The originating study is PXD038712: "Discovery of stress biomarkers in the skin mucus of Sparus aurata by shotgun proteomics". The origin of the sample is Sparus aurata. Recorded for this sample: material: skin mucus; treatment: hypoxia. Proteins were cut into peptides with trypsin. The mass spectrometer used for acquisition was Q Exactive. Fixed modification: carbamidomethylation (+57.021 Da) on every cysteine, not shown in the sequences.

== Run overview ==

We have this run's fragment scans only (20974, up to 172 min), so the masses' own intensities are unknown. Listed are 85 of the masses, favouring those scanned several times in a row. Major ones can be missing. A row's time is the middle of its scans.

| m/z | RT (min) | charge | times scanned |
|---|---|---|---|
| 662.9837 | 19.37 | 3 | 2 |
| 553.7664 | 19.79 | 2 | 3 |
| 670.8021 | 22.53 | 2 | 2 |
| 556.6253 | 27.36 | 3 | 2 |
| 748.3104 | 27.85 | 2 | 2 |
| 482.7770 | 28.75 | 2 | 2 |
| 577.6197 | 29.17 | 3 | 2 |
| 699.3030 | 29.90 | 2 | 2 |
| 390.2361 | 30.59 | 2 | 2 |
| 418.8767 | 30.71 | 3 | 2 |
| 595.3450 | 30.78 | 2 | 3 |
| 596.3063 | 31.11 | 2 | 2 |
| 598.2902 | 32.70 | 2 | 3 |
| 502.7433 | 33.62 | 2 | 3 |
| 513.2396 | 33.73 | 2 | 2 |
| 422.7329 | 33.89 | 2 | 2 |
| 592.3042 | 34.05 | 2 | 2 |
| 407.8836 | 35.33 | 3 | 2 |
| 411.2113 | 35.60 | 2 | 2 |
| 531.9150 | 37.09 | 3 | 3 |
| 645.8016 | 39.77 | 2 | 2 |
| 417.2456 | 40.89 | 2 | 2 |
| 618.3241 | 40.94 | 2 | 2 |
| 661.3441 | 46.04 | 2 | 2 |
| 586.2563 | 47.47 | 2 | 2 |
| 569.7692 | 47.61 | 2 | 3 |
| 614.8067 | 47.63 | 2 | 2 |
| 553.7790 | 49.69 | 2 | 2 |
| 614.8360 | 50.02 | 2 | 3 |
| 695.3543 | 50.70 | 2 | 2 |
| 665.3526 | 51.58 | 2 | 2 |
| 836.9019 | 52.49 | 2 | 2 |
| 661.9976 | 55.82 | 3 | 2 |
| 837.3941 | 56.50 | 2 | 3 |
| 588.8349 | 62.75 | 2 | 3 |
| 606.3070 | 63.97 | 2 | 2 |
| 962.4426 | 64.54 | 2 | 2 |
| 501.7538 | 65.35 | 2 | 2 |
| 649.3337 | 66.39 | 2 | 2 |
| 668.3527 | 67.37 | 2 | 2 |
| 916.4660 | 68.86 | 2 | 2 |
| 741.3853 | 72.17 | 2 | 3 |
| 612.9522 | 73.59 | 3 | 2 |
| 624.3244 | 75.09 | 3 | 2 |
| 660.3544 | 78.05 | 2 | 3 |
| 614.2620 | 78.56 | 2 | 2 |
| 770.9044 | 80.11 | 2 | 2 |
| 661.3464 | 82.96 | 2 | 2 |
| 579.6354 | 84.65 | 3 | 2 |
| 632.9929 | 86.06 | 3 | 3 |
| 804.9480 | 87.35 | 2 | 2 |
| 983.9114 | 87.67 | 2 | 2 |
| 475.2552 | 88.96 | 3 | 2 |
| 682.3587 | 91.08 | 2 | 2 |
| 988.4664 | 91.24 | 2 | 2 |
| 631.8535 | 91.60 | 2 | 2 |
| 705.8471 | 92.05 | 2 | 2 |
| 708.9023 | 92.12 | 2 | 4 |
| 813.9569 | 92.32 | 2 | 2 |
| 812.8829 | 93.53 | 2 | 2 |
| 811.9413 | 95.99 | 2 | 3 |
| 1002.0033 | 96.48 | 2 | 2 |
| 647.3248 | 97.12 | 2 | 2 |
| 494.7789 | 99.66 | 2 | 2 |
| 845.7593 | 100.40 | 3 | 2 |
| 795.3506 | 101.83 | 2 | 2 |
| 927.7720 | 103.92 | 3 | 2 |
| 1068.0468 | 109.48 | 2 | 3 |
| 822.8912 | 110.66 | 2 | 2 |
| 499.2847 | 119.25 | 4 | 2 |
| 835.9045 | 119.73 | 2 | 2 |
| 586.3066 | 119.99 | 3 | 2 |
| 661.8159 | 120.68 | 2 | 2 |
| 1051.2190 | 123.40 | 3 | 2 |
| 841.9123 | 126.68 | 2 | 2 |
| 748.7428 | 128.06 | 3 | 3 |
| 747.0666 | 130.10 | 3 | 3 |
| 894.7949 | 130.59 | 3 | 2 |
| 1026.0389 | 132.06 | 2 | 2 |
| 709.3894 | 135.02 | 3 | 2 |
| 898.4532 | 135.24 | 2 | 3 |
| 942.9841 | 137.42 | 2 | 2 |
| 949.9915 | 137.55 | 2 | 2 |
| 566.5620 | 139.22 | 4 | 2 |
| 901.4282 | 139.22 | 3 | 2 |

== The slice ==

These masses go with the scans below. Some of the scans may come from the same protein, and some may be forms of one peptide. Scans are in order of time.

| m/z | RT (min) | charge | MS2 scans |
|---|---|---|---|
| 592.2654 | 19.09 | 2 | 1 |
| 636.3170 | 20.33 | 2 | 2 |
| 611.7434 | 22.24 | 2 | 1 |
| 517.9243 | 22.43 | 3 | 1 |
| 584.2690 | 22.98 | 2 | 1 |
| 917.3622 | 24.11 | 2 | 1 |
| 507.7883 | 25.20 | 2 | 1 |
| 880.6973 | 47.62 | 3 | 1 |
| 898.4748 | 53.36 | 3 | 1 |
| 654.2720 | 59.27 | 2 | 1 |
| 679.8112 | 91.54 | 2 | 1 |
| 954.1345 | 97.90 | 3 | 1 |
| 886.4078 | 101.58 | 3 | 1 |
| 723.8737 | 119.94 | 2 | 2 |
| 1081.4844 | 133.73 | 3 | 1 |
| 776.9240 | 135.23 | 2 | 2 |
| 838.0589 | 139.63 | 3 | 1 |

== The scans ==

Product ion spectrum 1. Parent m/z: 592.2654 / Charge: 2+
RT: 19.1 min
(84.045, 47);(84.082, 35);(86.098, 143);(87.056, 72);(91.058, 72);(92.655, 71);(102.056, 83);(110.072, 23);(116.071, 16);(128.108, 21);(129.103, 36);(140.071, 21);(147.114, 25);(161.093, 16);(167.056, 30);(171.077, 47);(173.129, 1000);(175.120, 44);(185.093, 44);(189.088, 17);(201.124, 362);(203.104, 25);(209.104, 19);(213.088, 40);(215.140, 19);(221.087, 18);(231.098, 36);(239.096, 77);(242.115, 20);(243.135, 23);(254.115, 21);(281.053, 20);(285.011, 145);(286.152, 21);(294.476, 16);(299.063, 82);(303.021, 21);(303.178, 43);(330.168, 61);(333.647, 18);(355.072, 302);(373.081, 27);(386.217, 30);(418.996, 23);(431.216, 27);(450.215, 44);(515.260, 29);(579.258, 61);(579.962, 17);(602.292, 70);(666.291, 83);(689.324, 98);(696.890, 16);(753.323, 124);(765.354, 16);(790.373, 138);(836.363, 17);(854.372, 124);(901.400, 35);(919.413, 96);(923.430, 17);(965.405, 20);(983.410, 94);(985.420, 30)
First choice: SLETSSEM[+15.9949]QR
Estimated confidence: 0.99
Other possibilities: n/a
From: Envoplakin-like (LOC115575925, A0A671TZM8)
Annotation: 173.13 -> a2, 201.12 -> b2, 86.10 -> imm L/I, 790.37 -> y7-64, 854.37 -> y7, 753.32 -> y6, 689.32 -> y6-64, 919.41 -> y8-64, 983.41 -> y8, 666.29 -> y5, 102.06 -> imm E, 602.29 -> y5-64, 330.17 -> b3, 579.26 -> y4, 171.08 -> internal TS-18, 84.05 -> imm E-18, 175.12 -> y1, 450.22 -> y3, 303.18 -> y2, 213.09 -> internal ET-18, 231.10 -> internal ET, 386.22 -> y3-64, 515.26 -> y4-64, 431.22 -> b4, 203.10 -> internal ET-28, 243.14 -> internal LE, 286.15 -> y2-17, 965.41 -> y8-18, 215.14 -> internal LE-28, 333.65 -> y5^2, 836.36 -> y7-18, 189.09 -> internal TS, 161.09 -> internal TS-28

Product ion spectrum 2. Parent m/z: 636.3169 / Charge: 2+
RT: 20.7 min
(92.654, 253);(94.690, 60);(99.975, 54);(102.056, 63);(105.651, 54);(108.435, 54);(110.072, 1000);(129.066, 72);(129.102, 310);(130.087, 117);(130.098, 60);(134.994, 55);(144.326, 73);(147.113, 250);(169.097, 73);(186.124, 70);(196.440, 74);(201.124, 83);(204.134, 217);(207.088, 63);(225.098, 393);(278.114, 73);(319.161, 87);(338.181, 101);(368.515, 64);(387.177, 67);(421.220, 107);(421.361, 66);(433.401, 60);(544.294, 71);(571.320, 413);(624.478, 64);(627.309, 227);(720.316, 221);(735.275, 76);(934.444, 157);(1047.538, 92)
First choice: HSITITGQDDGK
Estimated confidence: 0.99
Other possibilities: n/a
From: BAG family molecular chaperone regulator 1 (BAG1, A0A671V950)
Annotation: 110.07 -> imm H, 225.10 -> b2, 129.10 -> y1-18, 147.11 -> y1, 627.31 -> parent-18^2, 720.32 -> y7, 204.13 -> y2, 934.44 -> y9, 130.09 -> y1-17, 421.22 -> b4-18, 338.18 -> b3, 1047.54 -> y10, 319.16 -> y3, 201.12 -> internal SI, 186.12 -> y2-18, 207.09 -> b2-18

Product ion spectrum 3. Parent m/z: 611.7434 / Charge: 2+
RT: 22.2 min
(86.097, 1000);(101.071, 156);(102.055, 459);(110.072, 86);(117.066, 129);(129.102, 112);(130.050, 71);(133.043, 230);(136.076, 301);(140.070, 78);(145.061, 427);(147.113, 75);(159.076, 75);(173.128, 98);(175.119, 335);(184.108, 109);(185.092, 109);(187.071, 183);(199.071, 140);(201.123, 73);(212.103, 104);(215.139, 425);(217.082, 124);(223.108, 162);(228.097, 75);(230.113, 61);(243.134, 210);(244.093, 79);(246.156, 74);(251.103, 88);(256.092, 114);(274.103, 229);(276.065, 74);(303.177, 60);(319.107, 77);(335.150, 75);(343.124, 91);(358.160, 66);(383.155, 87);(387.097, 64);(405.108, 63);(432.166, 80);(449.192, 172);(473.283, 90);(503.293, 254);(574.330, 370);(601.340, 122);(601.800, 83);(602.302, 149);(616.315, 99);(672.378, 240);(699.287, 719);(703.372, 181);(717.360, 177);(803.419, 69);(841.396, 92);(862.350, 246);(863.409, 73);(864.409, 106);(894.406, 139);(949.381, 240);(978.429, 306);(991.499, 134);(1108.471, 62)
First choice: SGESYSYNCR
Estimated confidence: 0.99
Other possibilities: n/a
From: VWFD domain-containing protein (A0A671UB16)
Annotation: 699.29 -> y5, 102.06 -> imm E, 145.06 -> b2, 175.12 -> y1, 136.08 -> imm Y, 862.35 -> y6, 949.38 -> y7, 133.04 -> imm C(cam), 274.10 -> b3, 449.19 -> y3, 117.07 -> a2, 256.09 -> b3-18, 343.12 -> b4-18, 432.17 -> y3-17, 335.15 -> y2
Likely co-fragmented peptide: IEDCEAGTVAR [z=2] - 243.13 -> b2, 246.16 -> y2, 358.16 -> b3, 503.29 -> y5, 574.33 -> y6, 703.37 -> y7, 863.41 -> y8, 978.43 -> y9

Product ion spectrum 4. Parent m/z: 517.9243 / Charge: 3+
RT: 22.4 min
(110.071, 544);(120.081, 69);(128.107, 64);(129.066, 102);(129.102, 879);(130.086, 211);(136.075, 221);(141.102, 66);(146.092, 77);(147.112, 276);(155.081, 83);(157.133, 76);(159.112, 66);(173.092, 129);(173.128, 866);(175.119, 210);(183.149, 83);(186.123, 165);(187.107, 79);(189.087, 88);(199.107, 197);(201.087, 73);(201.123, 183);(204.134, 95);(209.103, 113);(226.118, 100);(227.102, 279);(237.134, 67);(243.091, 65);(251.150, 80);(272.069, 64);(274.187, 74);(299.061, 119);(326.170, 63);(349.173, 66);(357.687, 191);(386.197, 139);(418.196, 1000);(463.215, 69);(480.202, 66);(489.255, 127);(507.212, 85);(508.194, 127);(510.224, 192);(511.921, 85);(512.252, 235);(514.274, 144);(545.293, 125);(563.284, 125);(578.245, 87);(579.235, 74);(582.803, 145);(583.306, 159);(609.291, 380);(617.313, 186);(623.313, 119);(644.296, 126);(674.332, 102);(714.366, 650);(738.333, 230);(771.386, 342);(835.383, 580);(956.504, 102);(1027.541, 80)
First choice: QCVHAGGKPQQWR
Estimated confidence: 0.95
Other possibilities: n/a
From: VWFD domain-containing protein (A0A671UB16)
Annotation: 714.37 -> y5, 110.07 -> imm H, 512.25 -> parent-17^3, 175.12 -> y1, 357.69 -> y5^2, 617.31 -> y4, 583.31 -> y10^2 isotope, 582.80 -> y10^2, 514.27 -> y9^2, 489.26 -> y3, 508.19 -> b4-17, 956.50 -> y8, 578.25 -> b5-18, 511.92 -> parent-18^3, 507.21 -> b4-18, 1027.54 -> y9, 579.24 -> b5-17, 349.17 -> y5-17^2, 272.07 -> b2-17

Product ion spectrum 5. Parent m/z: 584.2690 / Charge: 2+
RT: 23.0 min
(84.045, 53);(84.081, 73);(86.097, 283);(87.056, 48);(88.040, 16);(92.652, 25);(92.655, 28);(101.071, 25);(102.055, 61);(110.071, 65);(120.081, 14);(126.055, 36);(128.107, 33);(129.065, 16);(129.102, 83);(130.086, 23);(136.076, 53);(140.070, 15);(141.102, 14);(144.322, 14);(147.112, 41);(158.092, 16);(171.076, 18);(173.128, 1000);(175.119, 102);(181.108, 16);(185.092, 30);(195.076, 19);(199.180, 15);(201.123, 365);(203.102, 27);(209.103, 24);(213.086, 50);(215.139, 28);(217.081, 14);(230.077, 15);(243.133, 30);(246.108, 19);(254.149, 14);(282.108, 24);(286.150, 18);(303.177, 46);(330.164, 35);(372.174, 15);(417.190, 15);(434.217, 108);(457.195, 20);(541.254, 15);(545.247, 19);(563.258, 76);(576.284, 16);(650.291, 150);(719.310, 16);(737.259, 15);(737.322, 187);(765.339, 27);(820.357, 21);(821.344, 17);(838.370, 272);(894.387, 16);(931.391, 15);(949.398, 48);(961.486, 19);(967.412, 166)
Compared with scan 1, the neutral mass is about 15.99 Da lighter. Shared peaks include that scan's b2, b3, y1 and y2. Shifted by that mass: scan 1's y3 to 434.22, y4 to 563.26, y5 to 650.29, y6 to 737.32, y7 to 838.37.
First choice: SLETSSEMQR
Estimated confidence: 0.99
Other possibilities: n/a
From: Envoplakin-like (LOC115575925, A0A671TZM8)
Annotation: 173.13 -> a2, 201.12 -> b2, 86.10 -> imm L/I, 838.37 -> y7, 737.32 -> y6, 967.41 -> y8, 650.29 -> y5, 434.22 -> y3, 175.12 -> y1, 563.26 -> y4, 102.06 -> imm E, 84.05 -> imm E-18, 949.40 -> y8-18, 303.18 -> y2, 330.16 -> b3, 243.13 -> internal LE, 215.14 -> internal LE-28, 101.07 -> imm Q, 820.36 -> y7-18, 545.25 -> y4-18, 286.15 -> y2-17, 821.34 -> y7-17, 719.31 -> y6-18, 158.09 -> y1-17, 417.19 -> y3-17, 217.08 -> internal SE

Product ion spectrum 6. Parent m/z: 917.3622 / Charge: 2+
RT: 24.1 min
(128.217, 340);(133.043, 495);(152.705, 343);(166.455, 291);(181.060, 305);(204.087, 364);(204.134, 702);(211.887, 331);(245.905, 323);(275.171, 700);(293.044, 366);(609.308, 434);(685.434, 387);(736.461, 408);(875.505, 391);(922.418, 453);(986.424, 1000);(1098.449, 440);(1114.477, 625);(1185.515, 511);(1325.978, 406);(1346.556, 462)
First choice: VDGCGCAQGTYM[+15.9949]NEAGK
Estimated confidence: 0.90
Other possibilities: n/a
From: VWFD domain-containing protein (A0A671UB16)
Annotation: 986.42 -> y9, 204.13 -> y2, 275.17 -> y3, 1114.48 -> y10, 1185.52 -> y11, 133.04 -> imm C(cam)

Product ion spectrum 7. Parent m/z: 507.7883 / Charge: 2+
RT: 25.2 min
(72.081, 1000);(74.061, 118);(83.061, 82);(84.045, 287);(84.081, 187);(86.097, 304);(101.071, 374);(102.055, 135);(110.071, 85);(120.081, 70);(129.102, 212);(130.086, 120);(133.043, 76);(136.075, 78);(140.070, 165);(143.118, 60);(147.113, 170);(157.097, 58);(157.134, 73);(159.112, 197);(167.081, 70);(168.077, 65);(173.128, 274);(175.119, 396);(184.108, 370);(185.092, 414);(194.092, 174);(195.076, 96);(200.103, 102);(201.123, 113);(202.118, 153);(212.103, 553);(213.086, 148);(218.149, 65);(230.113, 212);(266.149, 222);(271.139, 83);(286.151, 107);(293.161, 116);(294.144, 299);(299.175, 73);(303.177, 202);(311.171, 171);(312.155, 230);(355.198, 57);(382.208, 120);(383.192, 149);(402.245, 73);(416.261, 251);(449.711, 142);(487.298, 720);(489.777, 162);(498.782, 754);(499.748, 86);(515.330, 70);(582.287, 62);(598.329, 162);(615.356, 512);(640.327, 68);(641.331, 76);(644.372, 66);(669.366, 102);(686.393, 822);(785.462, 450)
First choice: QTVAQAIQR
Estimated confidence: 0.99
Other possibilities: n/a
From: Envoplakin-like (LOC115575925, A0A671TZM8)
Annotation: 72.08 -> imm V, 686.39 -> y6, 498.78 -> parent-18^2, 487.30 -> y4, 212.10 -> b2-18, 615.36 -> y5, 785.46 -> y7, 175.12 -> y1, 101.07 -> a1, 86.10 -> imm L/I, 84.05 -> imm Q-17, 173.13 -> internal TV-28, 416.26 -> y3, 312.16 -> b3-17, 230.11 -> b2, 303.18 -> y2, 311.17 -> b3-18, 598.33 -> y5-17, 202.12 -> a2, 383.19 -> b4-17, 213.09 -> b2-17, 382.21 -> b4-18, 74.06 -> imm T, 201.12 -> internal TV, 286.15 -> y2-17, 200.10 -> internal AQ, 669.37 -> y6-17, 271.14 -> internal AQA, 582.29 -> b6-17

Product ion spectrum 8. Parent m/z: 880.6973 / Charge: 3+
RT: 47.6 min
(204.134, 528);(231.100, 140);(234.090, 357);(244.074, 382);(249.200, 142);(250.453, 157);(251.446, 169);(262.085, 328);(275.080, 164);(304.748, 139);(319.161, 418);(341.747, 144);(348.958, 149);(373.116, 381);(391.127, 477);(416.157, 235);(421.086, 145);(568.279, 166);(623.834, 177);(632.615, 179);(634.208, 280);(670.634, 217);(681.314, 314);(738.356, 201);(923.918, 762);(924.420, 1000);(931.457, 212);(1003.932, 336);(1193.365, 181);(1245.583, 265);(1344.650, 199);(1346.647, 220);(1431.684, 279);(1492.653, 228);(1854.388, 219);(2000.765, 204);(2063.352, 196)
First choice: CTEENCPGTCSVEGGAHINTFDGK
Estimated confidence: 0.90
Other possibilities: n/a
From: VWFD domain-containing protein (A0A671UB16)
Annotation: 924.42 -> y18^2 isotope, 923.92 -> y18^2, 204.13 -> y2, 391.13 -> b3, 319.16 -> y3, 244.07 -> b2-18, 373.12 -> b3-18, 234.09 -> a2, 1003.93 -> y19^2, 262.09 -> b2, 681.31 -> y6, 634.21 -> b5, 1431.68 -> y14, 1245.58 -> y12, 416.16 -> internal CPGT, 931.46 -> y8, 1344.65 -> y13, 275.08 -> internal NC

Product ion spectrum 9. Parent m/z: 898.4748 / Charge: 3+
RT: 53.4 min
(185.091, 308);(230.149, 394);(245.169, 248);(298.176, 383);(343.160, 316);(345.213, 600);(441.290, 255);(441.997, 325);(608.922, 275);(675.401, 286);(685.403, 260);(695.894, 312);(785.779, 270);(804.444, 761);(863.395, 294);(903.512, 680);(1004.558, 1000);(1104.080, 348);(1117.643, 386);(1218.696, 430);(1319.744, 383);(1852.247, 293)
First choice: GTTTKPVETTASEATTLTVETTKPTK
Estimated confidence: 0.90
Other possibilities: n/a
From: VWFD domain-containing protein (A0A671UB16)
Annotation: 1004.56 -> y9, 804.44 -> y7, 903.51 -> y8, 345.21 -> y3, 1218.70 -> y11, 230.15 -> y2-18, 1117.64 -> y10, 1319.74 -> y12, 343.16 -> b4-18, 695.89 -> y13^2, 675.40 -> y6

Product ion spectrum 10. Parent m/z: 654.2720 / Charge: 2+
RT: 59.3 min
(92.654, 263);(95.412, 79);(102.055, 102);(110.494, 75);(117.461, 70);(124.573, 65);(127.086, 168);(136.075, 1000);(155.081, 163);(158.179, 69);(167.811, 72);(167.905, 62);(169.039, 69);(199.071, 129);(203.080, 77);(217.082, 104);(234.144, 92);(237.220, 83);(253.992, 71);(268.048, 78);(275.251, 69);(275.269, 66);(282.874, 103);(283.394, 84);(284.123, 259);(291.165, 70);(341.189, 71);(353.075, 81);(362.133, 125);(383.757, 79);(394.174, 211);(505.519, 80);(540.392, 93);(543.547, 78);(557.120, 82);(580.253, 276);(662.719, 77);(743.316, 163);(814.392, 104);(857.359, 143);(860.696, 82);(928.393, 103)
First choice: ESYANYWCSK
Estimated confidence: 0.99
Other possibilities: n/a
From: VWFD domain-containing protein (A0A671UB16)
Annotation: 136.08 -> imm Y, 580.25 -> y4, 394.17 -> y3, 743.32 -> y5, 857.36 -> y6, 199.07 -> b2-18, 362.13 -> b3-18, 217.08 -> b2, 928.39 -> y7, 102.06 -> a1, 234.14 -> y2

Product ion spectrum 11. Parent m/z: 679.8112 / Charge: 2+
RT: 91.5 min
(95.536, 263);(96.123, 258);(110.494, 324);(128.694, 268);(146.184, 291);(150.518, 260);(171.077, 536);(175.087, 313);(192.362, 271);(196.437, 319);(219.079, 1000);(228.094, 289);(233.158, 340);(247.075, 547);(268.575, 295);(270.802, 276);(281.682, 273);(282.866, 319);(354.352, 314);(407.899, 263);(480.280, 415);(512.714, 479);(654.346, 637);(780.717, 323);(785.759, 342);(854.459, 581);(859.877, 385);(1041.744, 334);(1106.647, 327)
First choice: DMEESLSSYGLK
Estimated confidence: 0.90
Other possibilities: n/a
From: BAG family molecular chaperone regulator 1 (BAG1, A0A671V950)
Annotation: 219.08 -> a2, 654.35 -> y6, 854.46 -> y8, 247.08 -> b2, 480.28 -> y4

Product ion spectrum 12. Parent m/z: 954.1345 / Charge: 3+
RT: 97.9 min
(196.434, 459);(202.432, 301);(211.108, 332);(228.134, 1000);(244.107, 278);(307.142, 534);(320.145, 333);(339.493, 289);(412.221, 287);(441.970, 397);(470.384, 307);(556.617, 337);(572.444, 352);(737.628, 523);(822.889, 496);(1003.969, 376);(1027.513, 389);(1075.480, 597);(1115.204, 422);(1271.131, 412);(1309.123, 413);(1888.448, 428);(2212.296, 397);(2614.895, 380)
First choice: VQTTFTEPLHAGLGLYGPNGNSAEVCK
Estimated confidence: 0.60
Other possibilities: n/a
From: Tripartite motif-containing protein 16-like (A0A671TRN1), if the peptide is right
Annotation: 228.13 -> b2, 1075.48 -> y10, 307.14 -> y2, 1027.51 -> b20^2, 211.11 -> b2-17, 412.22 -> b4-18

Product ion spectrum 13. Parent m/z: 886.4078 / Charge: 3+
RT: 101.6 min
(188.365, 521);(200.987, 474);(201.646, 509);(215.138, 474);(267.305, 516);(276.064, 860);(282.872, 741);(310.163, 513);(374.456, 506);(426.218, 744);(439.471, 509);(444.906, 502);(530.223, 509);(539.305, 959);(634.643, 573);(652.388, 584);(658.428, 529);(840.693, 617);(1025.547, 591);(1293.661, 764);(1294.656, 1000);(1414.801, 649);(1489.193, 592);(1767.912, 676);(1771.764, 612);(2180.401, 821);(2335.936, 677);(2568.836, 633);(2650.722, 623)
First choice: LECDWEEITSTGPDGDTVILHNR
Estimated confidence: 0.60
Other possibilities: n/a
From: Envoplakin-like (LOC115575925, A0A671TZM8), if the peptide is right
Annotation: 1294.66 -> y12 isotope, 539.31 -> y4, 1293.66 -> y12, 426.22 -> y3, 652.39 -> y5, 215.14 -> a2

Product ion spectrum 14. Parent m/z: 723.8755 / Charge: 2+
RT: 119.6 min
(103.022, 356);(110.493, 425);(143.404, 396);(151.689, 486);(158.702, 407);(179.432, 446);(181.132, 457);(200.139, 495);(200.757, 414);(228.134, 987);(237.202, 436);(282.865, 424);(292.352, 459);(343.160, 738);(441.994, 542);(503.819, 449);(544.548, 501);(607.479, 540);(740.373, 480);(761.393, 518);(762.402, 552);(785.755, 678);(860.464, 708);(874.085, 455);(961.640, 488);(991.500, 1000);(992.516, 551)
First choice: NLDIMVTMSPLGR
Estimated confidence: 0.90
Other possibilities: n/a
From: Echotoxin-2-like (LOC115571285, A0A671XIL3)
Annotation: 991.50 -> y9, 228.13 -> b2, 343.16 -> b3, 860.46 -> y8, 761.39 -> y7, 200.14 -> a2

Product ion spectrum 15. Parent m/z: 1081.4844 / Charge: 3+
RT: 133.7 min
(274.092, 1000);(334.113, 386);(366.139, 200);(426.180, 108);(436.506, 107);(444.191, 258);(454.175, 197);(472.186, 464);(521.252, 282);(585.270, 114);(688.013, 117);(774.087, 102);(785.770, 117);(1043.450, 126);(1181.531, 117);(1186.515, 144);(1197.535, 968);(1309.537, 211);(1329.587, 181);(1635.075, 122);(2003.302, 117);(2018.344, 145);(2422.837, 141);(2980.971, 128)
First choice: [-17.0265]-QCSIITSVTFQSCHAQVDPGPYFDSCVR
Estimated confidence: 0.60
Other possibilities: n/a
From: VWFD domain-containing protein (A0A671UB16), if the peptide is right
Annotation: 1197.54 -> y10, 472.19 -> b4, 521.25 -> y4, 444.19 -> a4, 454.18 -> b4-18, 1329.59 -> y23^2, 585.27 -> b5

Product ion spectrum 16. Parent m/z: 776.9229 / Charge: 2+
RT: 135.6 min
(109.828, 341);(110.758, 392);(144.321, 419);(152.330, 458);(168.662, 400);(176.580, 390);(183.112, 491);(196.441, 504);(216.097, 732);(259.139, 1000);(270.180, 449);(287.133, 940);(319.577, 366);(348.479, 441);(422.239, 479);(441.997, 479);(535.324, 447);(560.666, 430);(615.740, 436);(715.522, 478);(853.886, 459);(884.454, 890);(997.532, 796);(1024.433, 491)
First choice: ASGAVGLLAYDLFQK
Estimated confidence: 0.90
Other possibilities: n/a
From: Echotoxin-2-like (LOC115571285, A0A671XIL3)
Annotation: 259.14 -> a4, 287.13 -> b4, 884.45 -> y7, 997.53 -> y8, 216.10 -> b3, 422.24 -> y3, 270.18 -> internal VGL, 535.32 -> y4

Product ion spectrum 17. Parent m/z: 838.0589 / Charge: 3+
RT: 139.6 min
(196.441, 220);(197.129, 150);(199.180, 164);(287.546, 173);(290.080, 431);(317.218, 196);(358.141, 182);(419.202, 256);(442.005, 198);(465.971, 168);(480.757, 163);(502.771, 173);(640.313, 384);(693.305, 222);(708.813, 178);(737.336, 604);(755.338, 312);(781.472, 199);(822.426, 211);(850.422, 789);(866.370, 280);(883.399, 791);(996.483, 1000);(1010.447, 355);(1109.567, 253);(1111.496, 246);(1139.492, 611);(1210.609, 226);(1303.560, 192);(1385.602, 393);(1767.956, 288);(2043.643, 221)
First choice: RFDFNGLCEYTLLQDYCGIK
Estimated confidence: 0.99
Other possibilities: n/a
From: VWFD domain-containing protein (A0A671UB16)
Annotation: 996.48 -> y8, 883.40 -> y7, 850.42 -> b7, 1139.49 -> b9, 737.34 -> b6, 290.08 -> internal CE, 1385.60 -> b11-18, 640.31 -> y5, 1010.45 -> b8, 755.34 -> y6, 866.37 -> y7-17, 419.20 -> b3, 1109.57 -> y9, 1111.50 -> a9, 1210.61 -> y10, 693.31 -> b11-18^2, 822.43 -> a7, 317.22 -> y3

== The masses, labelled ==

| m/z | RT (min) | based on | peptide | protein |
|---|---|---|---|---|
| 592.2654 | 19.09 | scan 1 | SLETSSEM[+15.9949]QR | Envoplakin-like (A0A671TZM8) |
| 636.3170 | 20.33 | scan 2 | HSITITGQDDGK | BAG1 |
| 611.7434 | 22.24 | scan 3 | SGESYSYNCR | VWFD domain-containing protein (A0A671UB16) |
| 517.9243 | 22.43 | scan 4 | QCVHAGGKPQQWR | VWFD domain-containing protein (A0A671UB16) |
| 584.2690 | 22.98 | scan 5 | SLETSSEMQR | Envoplakin-like (A0A671TZM8) |
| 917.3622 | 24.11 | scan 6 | VDGCGCAQGTYM[+15.9949]NEAGK | VWFD domain-containing protein (A0A671UB16) |
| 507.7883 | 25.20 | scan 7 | QTVAQAIQR | Envoplakin-like (A0A671TZM8) |
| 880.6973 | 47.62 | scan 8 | CTEENCPGTCSVEGGAHINTFDGK | VWFD domain-containing protein (A0A671UB16) |
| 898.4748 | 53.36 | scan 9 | GTTTKPVETTASEATTLTVETTKPTK | VWFD domain-containing protein (A0A671UB16) |
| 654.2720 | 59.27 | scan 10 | ESYANYWCSK | VWFD domain-containing protein (A0A671UB16) |
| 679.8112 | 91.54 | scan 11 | DMEESLSSYGLK | BAG1 |
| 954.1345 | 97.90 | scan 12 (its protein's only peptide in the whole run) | VQTTFTEPLHAGLGLYGPNGNSAEVCK (uncertain) | Tripartite motif-containing protein 16-like (A0A671TRN1), if the peptide is right (rests on one peptide) |
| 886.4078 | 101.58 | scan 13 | LECDWEEITSTGPDGDTVILHNR (uncertain) | Envoplakin-like (A0A671TZM8), if the peptide is right |
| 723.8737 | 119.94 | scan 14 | NLDIMVTMSPLGR | Echotoxin-2-like (A0A671XIL3) |
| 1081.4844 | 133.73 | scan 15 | [-17.0265]-QCSIITSVTFQSCHAQVDPGPYFDSCVR (uncertain) | VWFD domain-containing protein (A0A671UB16), if the peptide is right |
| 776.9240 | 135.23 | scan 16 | ASGAVGLLAYDLFQK | Echotoxin-2-like (A0A671XIL3) |
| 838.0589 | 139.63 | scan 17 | RFDFNGLCEYTLLQDYCGIK | VWFD domain-containing protein (A0A671UB16) |

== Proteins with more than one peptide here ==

- Scans 1, 5 and 7: 2 peptides of Envoplakin-like (LOC115575925, A0A671TZM8). These scans cover residues 531-539 and 1304-1313 of its 1709 residues. Scan 13 may belong here too.
- Scans 2 and 11: 2 peptides of BAG family molecular chaperone regulator 1 (BAG1, A0A671V950). These scans cover residues 17-28 and 61-72 of its 207 residues.
- Scans 3, 4, 6, 8, 9, 10 and 17: 7 peptides of VWFD domain-containing protein (A0A671UB16). These scans cover residues 216-228, 304-313, 324-347, 506-515, 619-635, 800-819 and 1334-1359 of its 1468 residues. Scan 15 may belong here too.
- Scans 14 and 16: 2 peptides of Echotoxin-2-like (LOC115571285, A0A671XIL3). These scans cover residues 68-82 and 151-163 of its 184 residues.